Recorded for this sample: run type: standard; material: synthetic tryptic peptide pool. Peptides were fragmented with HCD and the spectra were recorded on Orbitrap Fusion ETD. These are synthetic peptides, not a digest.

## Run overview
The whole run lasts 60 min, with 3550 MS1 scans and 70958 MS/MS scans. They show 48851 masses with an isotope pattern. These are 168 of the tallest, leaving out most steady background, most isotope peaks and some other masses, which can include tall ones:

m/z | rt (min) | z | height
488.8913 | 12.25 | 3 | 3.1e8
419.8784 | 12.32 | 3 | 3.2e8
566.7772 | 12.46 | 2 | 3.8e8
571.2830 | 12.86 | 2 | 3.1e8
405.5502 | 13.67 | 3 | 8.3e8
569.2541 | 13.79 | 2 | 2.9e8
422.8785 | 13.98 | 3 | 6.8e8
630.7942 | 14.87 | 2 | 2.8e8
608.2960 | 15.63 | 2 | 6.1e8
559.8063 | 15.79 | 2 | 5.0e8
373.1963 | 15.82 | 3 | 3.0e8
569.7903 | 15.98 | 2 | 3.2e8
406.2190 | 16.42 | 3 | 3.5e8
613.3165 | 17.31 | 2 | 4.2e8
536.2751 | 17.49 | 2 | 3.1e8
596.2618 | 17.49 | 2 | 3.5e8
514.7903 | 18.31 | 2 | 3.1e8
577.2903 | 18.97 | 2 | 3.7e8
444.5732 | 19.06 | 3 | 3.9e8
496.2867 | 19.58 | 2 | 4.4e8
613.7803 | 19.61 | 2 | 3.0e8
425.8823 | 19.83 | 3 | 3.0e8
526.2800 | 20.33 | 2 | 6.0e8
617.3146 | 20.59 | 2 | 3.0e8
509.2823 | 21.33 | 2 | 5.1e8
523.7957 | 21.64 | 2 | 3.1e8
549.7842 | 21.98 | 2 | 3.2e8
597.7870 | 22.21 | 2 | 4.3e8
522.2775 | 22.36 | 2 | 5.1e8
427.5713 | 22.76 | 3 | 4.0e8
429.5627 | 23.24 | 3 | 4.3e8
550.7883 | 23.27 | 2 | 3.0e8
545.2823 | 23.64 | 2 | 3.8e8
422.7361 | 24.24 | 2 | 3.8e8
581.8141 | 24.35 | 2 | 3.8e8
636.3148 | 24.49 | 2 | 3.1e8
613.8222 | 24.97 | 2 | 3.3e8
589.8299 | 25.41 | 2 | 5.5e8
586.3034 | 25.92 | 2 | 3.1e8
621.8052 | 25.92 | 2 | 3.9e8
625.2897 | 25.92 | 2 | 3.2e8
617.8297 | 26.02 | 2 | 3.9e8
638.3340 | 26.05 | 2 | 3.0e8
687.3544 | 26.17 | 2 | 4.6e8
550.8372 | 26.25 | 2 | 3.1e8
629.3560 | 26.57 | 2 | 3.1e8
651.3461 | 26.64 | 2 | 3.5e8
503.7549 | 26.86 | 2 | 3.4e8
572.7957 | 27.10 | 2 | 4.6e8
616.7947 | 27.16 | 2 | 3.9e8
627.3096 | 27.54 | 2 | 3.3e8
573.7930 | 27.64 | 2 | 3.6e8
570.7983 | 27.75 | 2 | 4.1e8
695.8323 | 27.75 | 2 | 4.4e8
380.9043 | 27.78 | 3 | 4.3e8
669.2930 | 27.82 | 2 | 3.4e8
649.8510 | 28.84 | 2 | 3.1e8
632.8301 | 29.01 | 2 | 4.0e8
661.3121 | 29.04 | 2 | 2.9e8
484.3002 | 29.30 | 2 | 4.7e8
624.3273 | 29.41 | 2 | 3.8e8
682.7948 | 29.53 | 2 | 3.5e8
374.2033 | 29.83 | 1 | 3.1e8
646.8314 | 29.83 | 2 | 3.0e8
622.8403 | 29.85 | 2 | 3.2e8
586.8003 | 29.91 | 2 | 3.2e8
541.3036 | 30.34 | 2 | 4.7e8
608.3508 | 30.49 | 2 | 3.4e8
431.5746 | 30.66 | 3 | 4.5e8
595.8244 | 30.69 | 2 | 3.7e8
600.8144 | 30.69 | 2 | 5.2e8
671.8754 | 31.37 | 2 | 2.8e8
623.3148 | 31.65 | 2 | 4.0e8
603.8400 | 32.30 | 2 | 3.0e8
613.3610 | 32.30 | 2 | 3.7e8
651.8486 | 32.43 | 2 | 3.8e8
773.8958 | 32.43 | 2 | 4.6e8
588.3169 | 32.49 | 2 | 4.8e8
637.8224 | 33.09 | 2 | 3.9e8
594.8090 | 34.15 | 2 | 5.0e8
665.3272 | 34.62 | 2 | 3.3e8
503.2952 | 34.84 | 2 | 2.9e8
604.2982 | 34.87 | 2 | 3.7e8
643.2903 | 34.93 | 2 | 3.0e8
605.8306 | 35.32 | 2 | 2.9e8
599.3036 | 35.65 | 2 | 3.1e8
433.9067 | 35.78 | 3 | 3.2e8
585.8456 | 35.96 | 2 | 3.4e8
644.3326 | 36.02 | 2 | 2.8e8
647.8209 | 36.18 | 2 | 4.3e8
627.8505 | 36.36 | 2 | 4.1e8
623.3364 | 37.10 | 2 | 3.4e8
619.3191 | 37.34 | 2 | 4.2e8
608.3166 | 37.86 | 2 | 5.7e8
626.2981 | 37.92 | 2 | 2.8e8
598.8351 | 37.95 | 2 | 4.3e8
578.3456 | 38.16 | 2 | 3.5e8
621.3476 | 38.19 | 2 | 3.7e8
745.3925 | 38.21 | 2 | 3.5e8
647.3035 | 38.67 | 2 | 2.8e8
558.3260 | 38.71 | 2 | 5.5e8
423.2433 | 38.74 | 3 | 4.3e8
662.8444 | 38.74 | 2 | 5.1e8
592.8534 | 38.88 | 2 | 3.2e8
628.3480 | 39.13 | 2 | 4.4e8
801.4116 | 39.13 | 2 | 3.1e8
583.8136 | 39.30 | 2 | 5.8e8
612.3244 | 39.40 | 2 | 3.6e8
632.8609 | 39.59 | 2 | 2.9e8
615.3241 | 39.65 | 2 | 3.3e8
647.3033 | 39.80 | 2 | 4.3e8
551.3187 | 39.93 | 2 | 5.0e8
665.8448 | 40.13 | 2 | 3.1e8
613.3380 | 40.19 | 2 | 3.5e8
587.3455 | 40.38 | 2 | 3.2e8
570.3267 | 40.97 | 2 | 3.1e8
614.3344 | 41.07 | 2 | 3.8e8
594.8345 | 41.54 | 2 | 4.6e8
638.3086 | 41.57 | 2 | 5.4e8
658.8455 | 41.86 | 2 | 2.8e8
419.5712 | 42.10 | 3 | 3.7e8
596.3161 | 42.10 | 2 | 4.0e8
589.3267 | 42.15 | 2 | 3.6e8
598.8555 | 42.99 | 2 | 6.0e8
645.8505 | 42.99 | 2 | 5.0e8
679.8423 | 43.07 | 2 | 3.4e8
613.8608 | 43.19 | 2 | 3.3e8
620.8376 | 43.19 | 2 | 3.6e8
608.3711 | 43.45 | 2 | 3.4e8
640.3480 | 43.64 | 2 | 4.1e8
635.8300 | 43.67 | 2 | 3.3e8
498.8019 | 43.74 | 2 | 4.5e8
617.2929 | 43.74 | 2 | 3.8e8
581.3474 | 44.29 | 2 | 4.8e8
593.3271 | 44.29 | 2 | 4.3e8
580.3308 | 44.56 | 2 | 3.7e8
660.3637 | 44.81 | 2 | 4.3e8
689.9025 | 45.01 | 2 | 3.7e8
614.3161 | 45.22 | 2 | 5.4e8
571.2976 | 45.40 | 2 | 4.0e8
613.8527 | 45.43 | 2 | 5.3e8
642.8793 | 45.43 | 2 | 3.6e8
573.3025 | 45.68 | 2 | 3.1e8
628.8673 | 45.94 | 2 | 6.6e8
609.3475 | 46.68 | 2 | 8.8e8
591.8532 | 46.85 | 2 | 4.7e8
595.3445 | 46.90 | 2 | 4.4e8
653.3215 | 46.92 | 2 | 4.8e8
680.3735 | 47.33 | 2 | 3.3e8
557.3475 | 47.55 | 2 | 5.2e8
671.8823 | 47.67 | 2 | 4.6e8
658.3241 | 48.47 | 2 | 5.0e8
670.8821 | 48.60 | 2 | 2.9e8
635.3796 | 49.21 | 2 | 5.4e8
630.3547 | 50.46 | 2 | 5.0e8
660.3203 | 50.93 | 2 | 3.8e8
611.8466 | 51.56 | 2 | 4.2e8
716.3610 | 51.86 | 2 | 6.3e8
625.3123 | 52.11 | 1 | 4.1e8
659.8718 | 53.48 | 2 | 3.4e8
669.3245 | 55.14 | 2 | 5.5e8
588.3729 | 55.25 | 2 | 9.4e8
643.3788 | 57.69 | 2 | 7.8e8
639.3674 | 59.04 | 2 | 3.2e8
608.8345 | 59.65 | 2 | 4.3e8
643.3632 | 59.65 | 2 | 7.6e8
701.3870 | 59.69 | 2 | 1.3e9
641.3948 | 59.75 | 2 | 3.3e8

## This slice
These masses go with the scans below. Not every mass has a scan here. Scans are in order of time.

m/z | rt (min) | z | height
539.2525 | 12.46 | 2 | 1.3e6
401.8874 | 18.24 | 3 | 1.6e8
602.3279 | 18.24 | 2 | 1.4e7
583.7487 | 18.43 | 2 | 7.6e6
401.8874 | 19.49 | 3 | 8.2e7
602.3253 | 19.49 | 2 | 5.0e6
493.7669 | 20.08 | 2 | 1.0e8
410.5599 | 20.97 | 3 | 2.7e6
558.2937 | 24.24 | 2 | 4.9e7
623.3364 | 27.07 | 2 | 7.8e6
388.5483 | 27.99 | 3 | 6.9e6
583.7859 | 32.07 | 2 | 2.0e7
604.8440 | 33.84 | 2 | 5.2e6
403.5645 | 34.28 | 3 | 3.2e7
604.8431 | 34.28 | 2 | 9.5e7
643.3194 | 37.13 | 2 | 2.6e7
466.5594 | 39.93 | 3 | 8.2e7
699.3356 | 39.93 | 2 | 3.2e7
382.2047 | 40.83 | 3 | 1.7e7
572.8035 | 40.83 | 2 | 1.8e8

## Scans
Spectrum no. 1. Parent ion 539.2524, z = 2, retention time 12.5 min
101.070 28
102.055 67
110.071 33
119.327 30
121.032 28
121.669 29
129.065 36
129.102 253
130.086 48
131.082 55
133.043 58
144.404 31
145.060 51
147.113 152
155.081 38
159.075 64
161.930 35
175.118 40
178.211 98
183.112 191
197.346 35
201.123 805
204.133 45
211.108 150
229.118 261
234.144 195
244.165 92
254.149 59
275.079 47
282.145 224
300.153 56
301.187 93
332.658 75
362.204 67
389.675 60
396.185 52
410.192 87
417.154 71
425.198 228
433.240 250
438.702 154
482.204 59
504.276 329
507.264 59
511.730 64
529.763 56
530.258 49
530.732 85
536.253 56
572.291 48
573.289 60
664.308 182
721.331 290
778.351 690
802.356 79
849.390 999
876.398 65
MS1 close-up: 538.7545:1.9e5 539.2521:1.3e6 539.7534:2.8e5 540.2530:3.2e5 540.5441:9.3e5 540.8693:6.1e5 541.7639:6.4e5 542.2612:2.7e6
Suggested sequence: EVAGGC[+57.0215]AAQSK
Match probability: 0.99
Fragment annotation: y1 at 147.11, y2 at 234.14, y3 at 362.20, y4 at 433.24, y5 at 504.28, y6 at 664.31, y6 2+ at 332.66, y7 at 721.33, y8 at 778.35, y8 2+ at 389.68, y9 at 849.39, y9 2+ at 425.20, b2 at 229.12, b3 at 300.15, y1-H2O at 129.10, y1-NH3 at 130.09, b2-H2O at 211.11, b3-H2O at 282.15, b5-H2O at 396.19, a1 at 102.06, a2 at 201.12, AG internal at 129.07, GGC[+57.0215] internal at 275.08, imm Q at 101.07, imm C(cam) at 133.04

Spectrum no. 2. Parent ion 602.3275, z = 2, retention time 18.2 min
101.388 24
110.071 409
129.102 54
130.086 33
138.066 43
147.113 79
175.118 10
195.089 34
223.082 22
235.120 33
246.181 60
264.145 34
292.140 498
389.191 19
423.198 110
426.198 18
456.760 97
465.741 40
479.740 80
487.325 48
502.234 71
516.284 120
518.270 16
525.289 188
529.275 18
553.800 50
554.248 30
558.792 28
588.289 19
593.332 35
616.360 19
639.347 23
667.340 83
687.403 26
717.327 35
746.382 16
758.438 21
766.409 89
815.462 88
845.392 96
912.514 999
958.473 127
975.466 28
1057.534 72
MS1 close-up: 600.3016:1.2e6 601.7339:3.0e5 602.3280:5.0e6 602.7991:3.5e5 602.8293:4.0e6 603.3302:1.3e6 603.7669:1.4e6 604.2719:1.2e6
Suggested sequence: PGHPGAAEQLVK
Match probability: 0.99
Fragment annotation: y1 at 147.11, y2 at 246.18, y4 at 487.33, y5 at 616.36, y6 at 687.40, y7 at 758.44, y8 at 815.46, y9 at 912.51, y9 2+ at 456.76, y10 2+ at 525.29, y11 2+ at 553.80, b3 at 292.14, b4 at 389.19, b7 at 588.29, b8 at 717.33, b9 at 845.39, b9 2+ at 423.20, b10 at 958.47, b10 2+ at 479.74, b11 at 1057.53, b11 2+ at 529.28, y1-H2O at 129.10, y1-NH3 at 130.09, y10-H2O 2+ at 516.28, a3 at 264.15, GH internal at 195.09, HP internal at 235.12, PGAAE internal at 426.20, PGAAEQ internal at 554.25, imm H at 110.07

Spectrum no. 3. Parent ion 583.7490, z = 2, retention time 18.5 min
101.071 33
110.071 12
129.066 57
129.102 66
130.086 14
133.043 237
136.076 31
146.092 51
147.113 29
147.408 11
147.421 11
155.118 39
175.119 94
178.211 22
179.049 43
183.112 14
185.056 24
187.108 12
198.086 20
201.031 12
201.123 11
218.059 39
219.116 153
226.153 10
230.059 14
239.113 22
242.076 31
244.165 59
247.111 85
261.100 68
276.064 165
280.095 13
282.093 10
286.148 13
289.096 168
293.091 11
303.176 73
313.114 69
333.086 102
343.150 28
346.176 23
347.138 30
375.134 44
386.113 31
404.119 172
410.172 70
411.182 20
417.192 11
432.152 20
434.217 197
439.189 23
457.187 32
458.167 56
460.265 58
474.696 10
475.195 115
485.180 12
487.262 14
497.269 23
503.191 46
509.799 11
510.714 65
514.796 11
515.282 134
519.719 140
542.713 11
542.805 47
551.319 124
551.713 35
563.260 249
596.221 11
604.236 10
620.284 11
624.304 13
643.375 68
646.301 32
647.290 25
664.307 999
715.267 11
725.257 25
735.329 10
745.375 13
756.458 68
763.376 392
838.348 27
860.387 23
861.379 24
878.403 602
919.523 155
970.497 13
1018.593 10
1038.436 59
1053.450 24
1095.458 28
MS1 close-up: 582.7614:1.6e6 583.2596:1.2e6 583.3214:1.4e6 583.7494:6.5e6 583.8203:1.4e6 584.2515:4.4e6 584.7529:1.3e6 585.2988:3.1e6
Suggested sequence: AGC[+57.0215]DVTEMQR
Match probability: 0.99
Fragment annotation: y1 at 175.12, y2 at 303.18, y3 at 434.22, y4 at 563.26, y5 at 664.31, y6 at 763.38, y7 at 878.40, y8 at 1038.44, y8 2+ at 519.72, y9 at 1095.46, b2 at 129.07, b3 at 289.10, b4 at 404.12, b5 at 503.19, b6 at 604.24, y2-NH3 at 286.15, y3-NH3 at 417.19, y5-H2O at 646.30, y7-H2O at 860.39, y7-NH3 at 861.38, y8-H2O 2+ at 510.71, b4-H2O at 386.11, b5-H2O at 485.18, b7-H2O at 715.27, a2 at 101.07, a3 at 261.10, a5 at 475.20, VT-H2O internal at 183.11, VT internal at 201.12, GC[+57.0215] internal at 218.06, C[+57.0215]D internal at 276.06, GC[+57.0215]D internal at 333.09, C[+57.0215]DV internal at 375.13, GC[+57.0215]DV internal at 432.15, imm C(cam) at 133.04

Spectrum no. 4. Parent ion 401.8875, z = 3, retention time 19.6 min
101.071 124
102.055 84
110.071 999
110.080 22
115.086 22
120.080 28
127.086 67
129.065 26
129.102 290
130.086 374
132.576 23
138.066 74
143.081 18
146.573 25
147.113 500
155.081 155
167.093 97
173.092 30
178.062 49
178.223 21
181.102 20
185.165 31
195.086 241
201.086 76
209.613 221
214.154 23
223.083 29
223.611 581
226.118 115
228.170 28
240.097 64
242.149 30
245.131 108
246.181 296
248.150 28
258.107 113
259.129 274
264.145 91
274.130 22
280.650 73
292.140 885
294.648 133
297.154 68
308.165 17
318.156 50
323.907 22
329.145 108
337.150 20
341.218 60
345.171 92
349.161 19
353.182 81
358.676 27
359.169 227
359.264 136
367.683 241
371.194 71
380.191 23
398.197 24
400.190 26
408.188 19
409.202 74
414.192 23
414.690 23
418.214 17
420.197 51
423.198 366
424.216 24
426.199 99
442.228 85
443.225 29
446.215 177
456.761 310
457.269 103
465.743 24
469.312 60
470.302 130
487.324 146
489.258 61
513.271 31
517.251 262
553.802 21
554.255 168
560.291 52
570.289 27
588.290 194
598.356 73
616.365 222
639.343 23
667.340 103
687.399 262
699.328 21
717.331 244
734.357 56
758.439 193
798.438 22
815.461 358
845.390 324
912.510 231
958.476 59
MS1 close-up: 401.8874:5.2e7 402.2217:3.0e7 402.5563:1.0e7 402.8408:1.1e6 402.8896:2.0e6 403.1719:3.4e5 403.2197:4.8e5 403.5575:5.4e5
Same neutral mass as scan 2, at another charge. Recurring here: scan 2's y4, y5, y6, y7, y8, y9, y9 2+ and y11 2+.
Suggested sequence: PGHPGAAEQLVK
Match probability: 0.99
Fragment annotation: y1 at 147.11, y2 at 246.18, y3 at 359.26, y4 at 487.32, y5 at 616.37, y6 at 687.40, y7 at 758.44, y8 at 815.46, y9 at 912.51, y9 2+ at 456.76, y11 2+ at 553.80, b2 at 155.08, b3 at 292.14, b3 2+ at 146.57, b5 at 446.22, b5 2+ at 223.61, b6 at 517.25, b6 2+ at 259.13, b7 at 588.29, b7 2+ at 294.65, b8 at 717.33, b8 2+ at 359.17, b9 at 845.39, b9 2+ at 423.20, b10 at 958.48, y1-H2O at 129.10, y1-NH3 at 130.09, y2-H2O at 228.17, y4-H2O at 469.31, y5-H2O at 598.36, y8-NH3 at 798.44, b3-H2O at 274.13, b9-H2O 2+ at 414.19, a2 at 127.09, a3 at 264.15, a5 at 418.21, a6 at 489.26, a7 at 560.29, AA-CO internal at 115.09, GA internal at 129.07, AA internal at 143.08, GH-CO internal at 167.09, AE-CO internal at 173.09, GH internal at 195.09, AE internal at 201.09, QL-CO internal at 214.15, PGA internal at 226.12, EQ-H2O internal at 240.10, QL internal at 242.15, EQ internal at 258.11, PGAA internal at 297.15, AEQ internal at 329.15, QLV internal at 341.22, GHPG internal at 349.16, EQL-H2O internal at 353.18, EQL internal at 371.19, PGAAE internal at 426.20, AEQL internal at 442.23, PGAAEQ internal at 554.26, imm Q at 101.07, imm E at 102.06, imm H at 110.07, b9-H2O 2+ isotope at 414.69, AEQL internal isotope at 443.23, y9 2+ isotope at 457.27

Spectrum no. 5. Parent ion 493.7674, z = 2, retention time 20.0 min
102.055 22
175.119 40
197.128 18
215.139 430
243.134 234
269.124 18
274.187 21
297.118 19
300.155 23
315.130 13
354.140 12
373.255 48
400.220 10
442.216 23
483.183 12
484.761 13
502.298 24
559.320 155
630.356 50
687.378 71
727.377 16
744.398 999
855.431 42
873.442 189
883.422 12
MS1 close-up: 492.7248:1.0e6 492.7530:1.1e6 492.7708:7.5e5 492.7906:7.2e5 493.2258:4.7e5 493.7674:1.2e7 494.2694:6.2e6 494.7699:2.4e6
Suggested sequence: LEGGAGEVVR
Match probability: 0.99
Fragment annotation: y1 at 175.12, y2 at 274.19, y3 at 373.26, y4 at 502.30, y5 at 559.32, y6 at 630.36, y7 at 687.38, y8 at 744.40, y9 at 873.44, b2 at 243.13, b3 at 300.16, y8-NH3 at 727.38, y9-H2O at 855.43, a2 at 215.14, prec-H2O 2+ at 484.76, EGGA internal at 315.13, imm E at 102.06

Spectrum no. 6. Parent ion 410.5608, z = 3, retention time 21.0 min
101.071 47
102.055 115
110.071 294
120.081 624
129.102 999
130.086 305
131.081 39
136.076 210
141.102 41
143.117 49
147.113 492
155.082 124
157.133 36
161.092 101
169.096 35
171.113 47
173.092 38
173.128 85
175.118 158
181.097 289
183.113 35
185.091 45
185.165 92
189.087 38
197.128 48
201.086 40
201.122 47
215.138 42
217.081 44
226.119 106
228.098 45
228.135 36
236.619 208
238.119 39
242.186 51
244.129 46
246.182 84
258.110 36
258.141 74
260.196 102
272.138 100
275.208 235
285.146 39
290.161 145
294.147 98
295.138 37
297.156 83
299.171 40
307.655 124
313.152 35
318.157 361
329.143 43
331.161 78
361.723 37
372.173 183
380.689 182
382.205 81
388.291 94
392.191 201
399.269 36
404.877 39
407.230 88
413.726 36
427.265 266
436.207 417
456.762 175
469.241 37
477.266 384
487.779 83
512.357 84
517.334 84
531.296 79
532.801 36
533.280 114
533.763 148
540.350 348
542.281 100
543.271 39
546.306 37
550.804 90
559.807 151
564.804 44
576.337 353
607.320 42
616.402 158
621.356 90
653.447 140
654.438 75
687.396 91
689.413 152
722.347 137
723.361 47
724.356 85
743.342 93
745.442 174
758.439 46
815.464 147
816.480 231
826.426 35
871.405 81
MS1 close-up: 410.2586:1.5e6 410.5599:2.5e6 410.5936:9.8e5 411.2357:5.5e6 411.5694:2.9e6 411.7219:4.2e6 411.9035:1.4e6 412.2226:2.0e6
Relative to scan 4, this peptide measures about 26.02 Da heavier. The peaks in common include that scan's y1, y2, y6, y7, y8 and y9 2+. Shifted by that mass, divided by the ion's charge: that scan's b2 to 181.10, b3 to 318.16, b5 2+ to 236.62, b6 to 543.27, b6 2+ to 272.14.
Suggested sequence: [+26.0157]-PGHPGAAEQLVK
Match probability: 0.85
Fragment annotation: y1 at 147.11, y2 at 246.18, y6 at 687.40, y7 at 758.44, y8 at 815.46, y9 2+ at 456.76, b2 at 181.10, b3 at 318.16, b5 2+ at 236.62, b6 at 543.27, b6 2+ at 272.14, b7 2+ at 307.66, b8 at 743.34, b8 2+ at 372.17, b9 at 871.41, b9 2+ at 436.21, b11 2+ at 542.28, y1-H2O at 129.10, y1-NH3 at 130.09, b11-H2O 2+ at 533.28, b11-NH3 2+ at 533.76, a3 at 290.16, PGA internal at 226.12, PGAA internal at 297.16, AEQ internal at 329.14, imm Q at 101.07, imm E at 102.06, imm H at 110.07

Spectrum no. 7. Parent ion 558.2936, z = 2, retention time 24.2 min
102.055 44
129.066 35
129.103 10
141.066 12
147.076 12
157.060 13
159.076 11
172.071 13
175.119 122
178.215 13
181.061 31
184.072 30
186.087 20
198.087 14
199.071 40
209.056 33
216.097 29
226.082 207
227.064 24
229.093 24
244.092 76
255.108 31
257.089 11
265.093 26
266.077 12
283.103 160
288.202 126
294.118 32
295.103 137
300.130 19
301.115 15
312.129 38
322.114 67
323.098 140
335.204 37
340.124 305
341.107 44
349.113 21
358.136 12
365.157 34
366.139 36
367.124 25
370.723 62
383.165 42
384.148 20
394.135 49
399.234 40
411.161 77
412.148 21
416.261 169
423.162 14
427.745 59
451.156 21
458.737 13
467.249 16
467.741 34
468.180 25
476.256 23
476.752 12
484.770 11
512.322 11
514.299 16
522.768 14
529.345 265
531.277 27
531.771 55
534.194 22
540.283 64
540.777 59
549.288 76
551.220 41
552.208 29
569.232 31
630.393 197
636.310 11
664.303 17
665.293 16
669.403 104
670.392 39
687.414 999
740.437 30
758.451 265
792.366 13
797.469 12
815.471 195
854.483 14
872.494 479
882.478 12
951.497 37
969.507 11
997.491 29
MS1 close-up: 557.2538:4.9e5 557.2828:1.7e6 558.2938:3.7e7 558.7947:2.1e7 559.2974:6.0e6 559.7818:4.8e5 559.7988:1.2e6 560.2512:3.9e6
Suggested sequence: ENGGAGTLQIR
Match probability: 0.99
Fragment annotation: y1 at 175.12, y2 at 288.20, y3 at 416.26, y4 at 529.35, y5 at 630.39, y6 at 687.41, y7 at 758.45, y8 at 815.47, y9 at 872.49, b2 at 244.09, b3 at 301.12, b4 at 358.14, y3-NH3 at 399.23, y4-NH3 at 512.32, y6-H2O at 669.40, y6-NH3 at 670.39, y6-H2O 2+ at 335.20, y7-H2O at 740.44, y7-H2O 2+ at 370.72, y8-H2O at 797.47, y9-H2O at 854.48, y9-H2O 2+ at 427.75, y10-NH3 at 969.51, y10-H2O 2+ at 484.77, b2-H2O at 226.08, b2-NH3 at 227.06, b3-H2O at 283.10, b4-H2O at 340.12, b4-NH3 at 341.11, b5-H2O at 411.16, b5-NH3 at 412.15, b6-H2O at 468.18, b7-H2O at 569.23, a1 at 102.06, a2 at 216.10, prec-H2O 2+ at 549.29, GA internal at 129.07, GT-H2O internal at 141.07, GT internal at 159.08, NG internal at 172.07, GGA internal at 186.09, NGG internal at 229.09, NGGA internal at 300.13

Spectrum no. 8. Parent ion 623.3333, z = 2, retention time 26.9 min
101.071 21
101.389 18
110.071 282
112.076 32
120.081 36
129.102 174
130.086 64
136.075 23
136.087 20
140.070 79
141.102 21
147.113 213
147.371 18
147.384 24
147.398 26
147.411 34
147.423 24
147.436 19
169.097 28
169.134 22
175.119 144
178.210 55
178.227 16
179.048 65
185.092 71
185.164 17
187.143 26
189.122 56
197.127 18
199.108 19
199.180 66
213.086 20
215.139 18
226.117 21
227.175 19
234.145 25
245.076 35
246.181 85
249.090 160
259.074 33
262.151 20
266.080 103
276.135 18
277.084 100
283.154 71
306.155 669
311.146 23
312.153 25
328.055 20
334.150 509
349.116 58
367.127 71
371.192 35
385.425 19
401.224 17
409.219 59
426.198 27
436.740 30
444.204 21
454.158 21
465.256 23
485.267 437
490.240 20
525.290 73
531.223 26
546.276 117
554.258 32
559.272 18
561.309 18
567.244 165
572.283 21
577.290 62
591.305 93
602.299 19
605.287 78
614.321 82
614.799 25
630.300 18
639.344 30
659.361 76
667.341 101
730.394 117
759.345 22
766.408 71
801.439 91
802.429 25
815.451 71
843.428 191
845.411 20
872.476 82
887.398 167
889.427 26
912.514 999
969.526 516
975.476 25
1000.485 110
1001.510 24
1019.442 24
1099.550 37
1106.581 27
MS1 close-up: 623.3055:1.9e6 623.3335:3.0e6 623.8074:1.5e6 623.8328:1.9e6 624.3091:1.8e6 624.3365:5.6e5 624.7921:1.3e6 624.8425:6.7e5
Against scan 4, the neutral mass is about 42.01 Da heavier. Recurring here: scan 4's y1, y2, y8 and y9. Moved by the same mass, divided by the ion's charge: that scan's b3 to 334.15, b7 to 630.30, b8 to 759.35, b9 to 887.40, b9 2+ to 444.20.
Suggested sequence: [+42.0106]-PGHPGAAEQLVK
Match probability: 0.99
Fragment annotation: y1 at 147.11, y2 at 246.18, y8 at 815.45, y9 at 912.51, y10 2+ at 525.29, y11 at 1106.58, b1 at 140.07, b3 at 334.15, b7 at 630.30, b8 at 759.35, b9 at 887.40, b9 2+ at 444.20, b10 at 1000.49, b11 at 1099.55, y1-H2O at 129.10, y1-NH3 at 130.09, a1 at 112.08, a2 at 169.10, a3 at 306.16, a7 at 602.30, prec-H2O 2+ at 614.32, PGA internal at 226.12, EQL internal at 371.19, PGAAE internal at 426.20, PGAAEQ internal at 554.26, imm Q at 101.07, imm H at 110.07

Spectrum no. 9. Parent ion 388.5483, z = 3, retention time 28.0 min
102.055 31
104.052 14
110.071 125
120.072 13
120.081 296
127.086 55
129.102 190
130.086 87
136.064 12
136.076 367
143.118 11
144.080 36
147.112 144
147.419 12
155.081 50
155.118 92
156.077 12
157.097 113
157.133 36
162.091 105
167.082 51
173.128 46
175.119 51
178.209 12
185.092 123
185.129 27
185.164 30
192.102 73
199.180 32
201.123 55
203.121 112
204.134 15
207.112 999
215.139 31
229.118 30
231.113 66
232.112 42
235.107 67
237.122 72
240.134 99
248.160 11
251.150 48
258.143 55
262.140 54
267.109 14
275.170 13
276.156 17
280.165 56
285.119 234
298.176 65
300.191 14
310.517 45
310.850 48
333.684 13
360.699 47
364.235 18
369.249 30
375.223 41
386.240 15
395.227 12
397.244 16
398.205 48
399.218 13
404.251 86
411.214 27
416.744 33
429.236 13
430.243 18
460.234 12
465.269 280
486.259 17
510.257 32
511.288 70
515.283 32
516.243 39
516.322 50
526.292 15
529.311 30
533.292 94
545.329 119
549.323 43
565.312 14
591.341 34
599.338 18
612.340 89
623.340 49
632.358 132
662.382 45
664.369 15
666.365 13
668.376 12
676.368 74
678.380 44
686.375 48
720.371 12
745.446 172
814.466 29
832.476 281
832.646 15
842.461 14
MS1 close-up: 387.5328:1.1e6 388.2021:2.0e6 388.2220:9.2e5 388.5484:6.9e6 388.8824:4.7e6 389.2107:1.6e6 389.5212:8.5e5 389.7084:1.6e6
Suggested sequence: unassigned

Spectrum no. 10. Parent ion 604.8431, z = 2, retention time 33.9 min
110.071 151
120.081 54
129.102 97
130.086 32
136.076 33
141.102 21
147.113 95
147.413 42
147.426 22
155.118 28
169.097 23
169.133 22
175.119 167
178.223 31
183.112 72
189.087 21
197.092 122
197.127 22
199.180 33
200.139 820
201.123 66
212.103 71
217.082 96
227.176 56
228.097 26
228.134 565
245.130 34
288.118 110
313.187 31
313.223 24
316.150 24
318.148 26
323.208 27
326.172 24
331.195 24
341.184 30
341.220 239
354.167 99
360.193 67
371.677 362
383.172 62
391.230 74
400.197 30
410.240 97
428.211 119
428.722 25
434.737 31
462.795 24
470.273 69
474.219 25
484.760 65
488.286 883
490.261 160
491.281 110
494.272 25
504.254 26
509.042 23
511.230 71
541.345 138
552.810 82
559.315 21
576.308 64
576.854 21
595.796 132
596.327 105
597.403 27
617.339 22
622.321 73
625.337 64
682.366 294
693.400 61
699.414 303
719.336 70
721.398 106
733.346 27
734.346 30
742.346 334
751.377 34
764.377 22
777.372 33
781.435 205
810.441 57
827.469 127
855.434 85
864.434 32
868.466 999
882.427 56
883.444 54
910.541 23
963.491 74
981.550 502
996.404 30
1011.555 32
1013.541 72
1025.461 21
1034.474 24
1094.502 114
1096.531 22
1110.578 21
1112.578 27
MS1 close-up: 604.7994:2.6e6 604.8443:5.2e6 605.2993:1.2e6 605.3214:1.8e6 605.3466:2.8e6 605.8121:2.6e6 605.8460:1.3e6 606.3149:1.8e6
Suggested sequence: NLLSVGHPPFK
Match probability: 0.99
Fragment annotation: y1 at 147.11, y3 at 391.23, y4 at 488.29, y6 at 682.37, y7 at 781.44, y8 at 868.47, y8 2+ at 434.74, y9 at 981.55, y9 2+ at 491.28, b2 at 228.13, b3 at 341.22, b7 at 721.40, y1-H2O at 129.10, y1-NH3 at 130.09, y4-H2O at 470.27, b3-H2O at 323.21, b4-H2O at 410.24, a2 at 200.14, a3 at 313.22, a7 at 693.40, prec-NH3 2+ at 596.33, LS-H2O internal at 183.11, LL-CO internal at 199.18, LS internal at 201.12, LL internal at 227.18, PF internal at 245.13, imm H at 110.07, imm F at 120.08

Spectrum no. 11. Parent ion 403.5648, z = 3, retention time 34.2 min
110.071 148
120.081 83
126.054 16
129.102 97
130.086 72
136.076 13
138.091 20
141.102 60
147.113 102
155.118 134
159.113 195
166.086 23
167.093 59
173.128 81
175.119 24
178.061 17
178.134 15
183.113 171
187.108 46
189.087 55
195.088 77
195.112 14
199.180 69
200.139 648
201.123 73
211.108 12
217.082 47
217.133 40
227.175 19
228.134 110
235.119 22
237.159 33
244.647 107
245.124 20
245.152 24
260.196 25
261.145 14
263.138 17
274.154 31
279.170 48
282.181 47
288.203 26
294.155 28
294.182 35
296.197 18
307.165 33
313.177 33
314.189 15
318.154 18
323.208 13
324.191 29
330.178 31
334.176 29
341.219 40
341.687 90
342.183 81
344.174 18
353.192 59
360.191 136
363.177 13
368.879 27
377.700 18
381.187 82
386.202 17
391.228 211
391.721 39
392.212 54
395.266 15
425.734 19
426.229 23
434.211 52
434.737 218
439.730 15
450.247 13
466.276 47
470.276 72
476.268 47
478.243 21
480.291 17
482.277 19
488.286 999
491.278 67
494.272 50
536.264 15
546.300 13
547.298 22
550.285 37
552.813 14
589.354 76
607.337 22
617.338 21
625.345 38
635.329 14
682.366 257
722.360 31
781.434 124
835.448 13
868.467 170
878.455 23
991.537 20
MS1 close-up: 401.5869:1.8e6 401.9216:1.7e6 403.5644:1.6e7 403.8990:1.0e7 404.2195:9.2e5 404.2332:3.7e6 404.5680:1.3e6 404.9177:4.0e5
Same neutral mass as scan 10, in a different charge state and at about the same time. The peaks in common include that scan's b3, y1, y4, y6, y7, y8, y8 2+ and y9 2+.
Suggested sequence: NLLSVGHPPFK
Match probability: 0.99
Fragment annotation: y1 at 147.11, y2 at 294.18, y4 at 488.29, y4 2+ at 244.65, y5 at 625.35, y5 2+ at 313.18, y6 at 682.37, y6 2+ at 341.69, y7 at 781.43, y8 at 868.47, y8 2+ at 434.74, y9 2+ at 491.28, b2 at 228.13, b3 at 341.22, y1-H2O at 129.10, y1-NH3 at 130.09, y4-H2O at 470.28, y8-H2O 2+ at 425.73, y9-H2O 2+ at 482.28, b2-NH3 at 211.11, b3-H2O at 323.21, b3-NH3 at 324.19, a2 at 200.14, SV-CO internal at 159.11, GH-CO internal at 167.09, LS-CO internal at 173.13, LS-H2O internal at 183.11, SV internal at 187.11, GH internal at 195.09, PP internal at 195.11, LL-CO internal at 199.18, LS internal at 201.12, PF-CO internal at 217.13, LL internal at 227.18, HP internal at 235.12, PF internal at 245.12, VGH internal at 294.16, PPF internal at 342.18, SVGH internal at 381.19, imm H at 110.07, imm F at 120.08, y4 2+ isotope at 245.15

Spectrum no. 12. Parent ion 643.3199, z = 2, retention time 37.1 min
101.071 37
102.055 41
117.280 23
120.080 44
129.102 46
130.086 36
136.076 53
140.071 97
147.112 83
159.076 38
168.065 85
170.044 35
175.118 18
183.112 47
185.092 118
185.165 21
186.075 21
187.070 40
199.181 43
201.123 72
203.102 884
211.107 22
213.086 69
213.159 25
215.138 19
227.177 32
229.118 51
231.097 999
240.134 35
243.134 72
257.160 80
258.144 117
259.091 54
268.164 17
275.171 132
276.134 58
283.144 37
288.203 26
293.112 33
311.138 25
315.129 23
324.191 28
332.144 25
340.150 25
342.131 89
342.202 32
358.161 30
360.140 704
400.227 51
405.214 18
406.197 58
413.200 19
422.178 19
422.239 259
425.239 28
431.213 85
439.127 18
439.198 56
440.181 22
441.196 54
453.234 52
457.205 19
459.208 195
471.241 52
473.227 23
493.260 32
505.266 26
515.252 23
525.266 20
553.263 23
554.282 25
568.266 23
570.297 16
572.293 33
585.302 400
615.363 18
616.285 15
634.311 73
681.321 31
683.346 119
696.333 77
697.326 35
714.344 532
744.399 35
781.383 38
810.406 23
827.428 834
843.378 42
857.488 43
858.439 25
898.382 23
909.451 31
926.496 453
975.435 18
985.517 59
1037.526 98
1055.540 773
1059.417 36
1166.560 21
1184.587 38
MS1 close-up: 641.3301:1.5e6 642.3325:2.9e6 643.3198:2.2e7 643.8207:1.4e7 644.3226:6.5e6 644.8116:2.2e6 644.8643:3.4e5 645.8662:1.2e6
Suggested sequence: TEEVIEYFQK
Match probability: 0.99
Fragment annotation: y1 at 147.11, y2 at 275.17, y3 at 422.24, y4 at 585.30, y5 at 714.34, y6 at 827.43, y7 at 926.50, y8 at 1055.54, y9 at 1184.59, b2 at 231.10, b3 at 360.14, b4 at 459.21, b5 at 572.29, y1-H2O at 129.10, y1-NH3 at 130.09, y2-H2O at 257.16, y2-NH3 at 258.14, y3-NH3 at 405.21, y5-H2O at 696.33, y6-NH3 at 810.41, y8-H2O at 1037.53, y9-H2O at 1166.56, b2-H2O at 213.09, b3-H2O at 342.13, b4-H2O at 441.20, b5-H2O at 554.28, a2 at 203.10, a3 at 332.14, a4 at 431.21, prec-H2O 2+ at 634.31, VI-CO internal at 185.17, EV-CO internal at 201.12, EV-H2O internal at 211.11, VI internal at 213.16, IE-CO internal at 215.14, EV internal at 229.12, IE internal at 243.13, EE internal at 259.09, FQ internal at 276.13, YF-CO internal at 283.14, EY internal at 293.11, YF internal at 311.14, EVI-H2O internal at 324.19, EEV-H2O internal at 340.15, EVI internal at 342.20, EEV internal at 358.16, IEY internal at 406.20, YFQ internal at 439.20, EYF internal at 440.18, EEVI internal at 471.24, VIEY internal at 505.27, IEYF internal at 553.26, imm Q at 101.07, imm E at 102.06, imm F at 120.08, imm Y at 136.08, y5-H2O isotope at 697.33

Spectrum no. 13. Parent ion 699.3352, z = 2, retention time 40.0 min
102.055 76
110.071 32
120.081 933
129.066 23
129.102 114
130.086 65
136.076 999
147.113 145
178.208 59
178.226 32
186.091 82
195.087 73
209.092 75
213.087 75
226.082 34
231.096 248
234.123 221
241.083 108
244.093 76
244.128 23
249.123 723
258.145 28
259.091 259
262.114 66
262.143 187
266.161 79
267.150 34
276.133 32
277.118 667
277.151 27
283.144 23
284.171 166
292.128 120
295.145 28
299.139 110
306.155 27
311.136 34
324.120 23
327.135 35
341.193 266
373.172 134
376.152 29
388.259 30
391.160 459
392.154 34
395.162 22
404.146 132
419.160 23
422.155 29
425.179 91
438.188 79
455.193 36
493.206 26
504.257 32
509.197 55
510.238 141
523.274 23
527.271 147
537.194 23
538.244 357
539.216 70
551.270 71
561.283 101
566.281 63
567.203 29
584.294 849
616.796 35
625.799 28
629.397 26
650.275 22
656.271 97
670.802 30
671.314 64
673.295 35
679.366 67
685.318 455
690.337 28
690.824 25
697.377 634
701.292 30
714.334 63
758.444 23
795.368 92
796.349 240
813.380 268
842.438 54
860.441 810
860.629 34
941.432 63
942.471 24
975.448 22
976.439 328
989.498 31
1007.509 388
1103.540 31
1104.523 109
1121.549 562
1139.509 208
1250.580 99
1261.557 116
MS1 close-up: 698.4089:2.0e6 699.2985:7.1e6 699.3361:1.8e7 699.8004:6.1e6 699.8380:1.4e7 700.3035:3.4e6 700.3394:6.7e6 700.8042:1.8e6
Suggested sequence: FENFYIGWGHK
Match probability: 0.99
Fragment annotation: y1 at 147.11, y2 at 284.17, y3 at 341.19, y4 at 527.27, y5 at 584.29, y6 at 697.38, y7 at 860.44, y8 at 1007.51, y8 2+ at 504.26, y9 at 1121.55, y9 2+ at 561.28, y10 2+ at 625.80, b2 at 277.12, b3 at 391.16, b5 at 701.29, y1-H2O at 129.10, y1-NH3 at 130.09, y2-H2O at 266.16, y9-NH3 at 1104.52, y10-H2O 2+ at 616.80, a2 at 249.12, a5 at 673.30, prec-NH3 2+ at 690.82, GH internal at 195.09, EN-H2O internal at 226.08, NF-CO internal at 234.12, EN internal at 244.09, NF internal at 262.11, YI internal at 277.15, FY-CO internal at 283.14, FY internal at 311.14, NFY internal at 425.18, GWGH internal at 438.19, imm E at 102.06, imm H at 110.07, imm F at 120.08, imm Y at 136.08

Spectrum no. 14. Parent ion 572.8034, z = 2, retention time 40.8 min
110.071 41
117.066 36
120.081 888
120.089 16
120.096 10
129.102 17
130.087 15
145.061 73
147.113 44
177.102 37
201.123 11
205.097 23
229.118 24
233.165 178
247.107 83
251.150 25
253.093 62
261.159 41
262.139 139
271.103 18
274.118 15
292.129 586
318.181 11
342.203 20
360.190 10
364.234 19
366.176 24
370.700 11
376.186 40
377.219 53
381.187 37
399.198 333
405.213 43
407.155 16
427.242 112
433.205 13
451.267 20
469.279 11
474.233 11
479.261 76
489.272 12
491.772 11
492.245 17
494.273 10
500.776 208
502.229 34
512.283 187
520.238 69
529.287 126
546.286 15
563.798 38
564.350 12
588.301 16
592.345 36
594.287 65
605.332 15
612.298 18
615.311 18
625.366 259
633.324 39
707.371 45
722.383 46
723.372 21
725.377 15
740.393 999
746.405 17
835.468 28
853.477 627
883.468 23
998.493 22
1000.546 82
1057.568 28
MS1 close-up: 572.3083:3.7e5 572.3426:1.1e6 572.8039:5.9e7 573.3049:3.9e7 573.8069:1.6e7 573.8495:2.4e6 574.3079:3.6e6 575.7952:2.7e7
Suggested sequence: SGFIDLLHDK
Match probability: 0.99
Fragment annotation: y1 at 147.11, y2 at 262.14, y3 at 399.20, y4 at 512.28, y5 at 625.37, y6 at 740.39, y6 2+ at 370.70, y7 at 853.48, y7 2+ at 427.24, y8 at 1000.55, y8 2+ at 500.78, y9 at 1057.57, y9 2+ at 529.29, b2 at 145.06, b3 at 292.13, b4 at 405.21, b5 at 520.24, b6 at 633.32, b7 at 746.41, b8 at 883.47, b9 at 998.49, y1-H2O at 129.10, y1-NH3 at 130.09, y3-H2O at 381.19, y4-H2O at 494.27, y6-H2O at 722.38, y6-NH3 at 723.37, y7-H2O at 835.47, y8-H2O 2+ at 491.77, b3-H2O at 274.12, b5-H2O at 502.23, b6-H2O at 615.31, a2 at 117.07, a4 at 377.22, a5 at 492.25, a6 at 605.33, prec-H2O 2+ at 563.80, GF-CO internal at 177.10, ID-CO internal at 201.12, GF internal at 205.10, ID internal at 229.12, FI-CO internal at 233.17, LH internal at 251.15, HD internal at 253.09, FI internal at 261.16, GFI internal at 318.18, IDL internal at 342.20, LLH internal at 364.23, LHD internal at 366.18, FID internal at 376.19, GFID internal at 433.21, DLLH internal at 479.26, FIDL internal at 489.27, imm H at 110.07, imm F at 120.08

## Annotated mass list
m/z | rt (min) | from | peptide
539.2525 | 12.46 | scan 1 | EVAGGC[+57.0215]AAQSK
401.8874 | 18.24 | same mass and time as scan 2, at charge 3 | PGHPGAAEQLVK
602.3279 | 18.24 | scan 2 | PGHPGAAEQLVK
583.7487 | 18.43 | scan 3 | AGC[+57.0215]DVTEMQR
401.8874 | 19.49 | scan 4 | PGHPGAAEQLVK
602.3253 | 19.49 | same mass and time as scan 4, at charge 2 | PGHPGAAEQLVK
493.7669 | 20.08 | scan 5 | LEGGAGEVVR
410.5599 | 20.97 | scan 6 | [+26.0157]-PGHPGAAEQLVK
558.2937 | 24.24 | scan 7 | ENGGAGTLQIR
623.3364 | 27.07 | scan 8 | [+42.0106]-PGHPGAAEQLVK
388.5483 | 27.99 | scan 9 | no label
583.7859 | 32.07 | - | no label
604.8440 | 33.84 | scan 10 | NLLSVGHPPFK
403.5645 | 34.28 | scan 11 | NLLSVGHPPFK
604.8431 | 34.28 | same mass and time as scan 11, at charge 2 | NLLSVGHPPFK
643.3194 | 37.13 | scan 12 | TEEVIEYFQK
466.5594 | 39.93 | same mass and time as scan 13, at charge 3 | FENFYIGWGHK
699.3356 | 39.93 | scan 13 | FENFYIGWGHK
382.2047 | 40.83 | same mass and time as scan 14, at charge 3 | SGFIDLLHDK
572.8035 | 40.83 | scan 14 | SGFIDLLHDK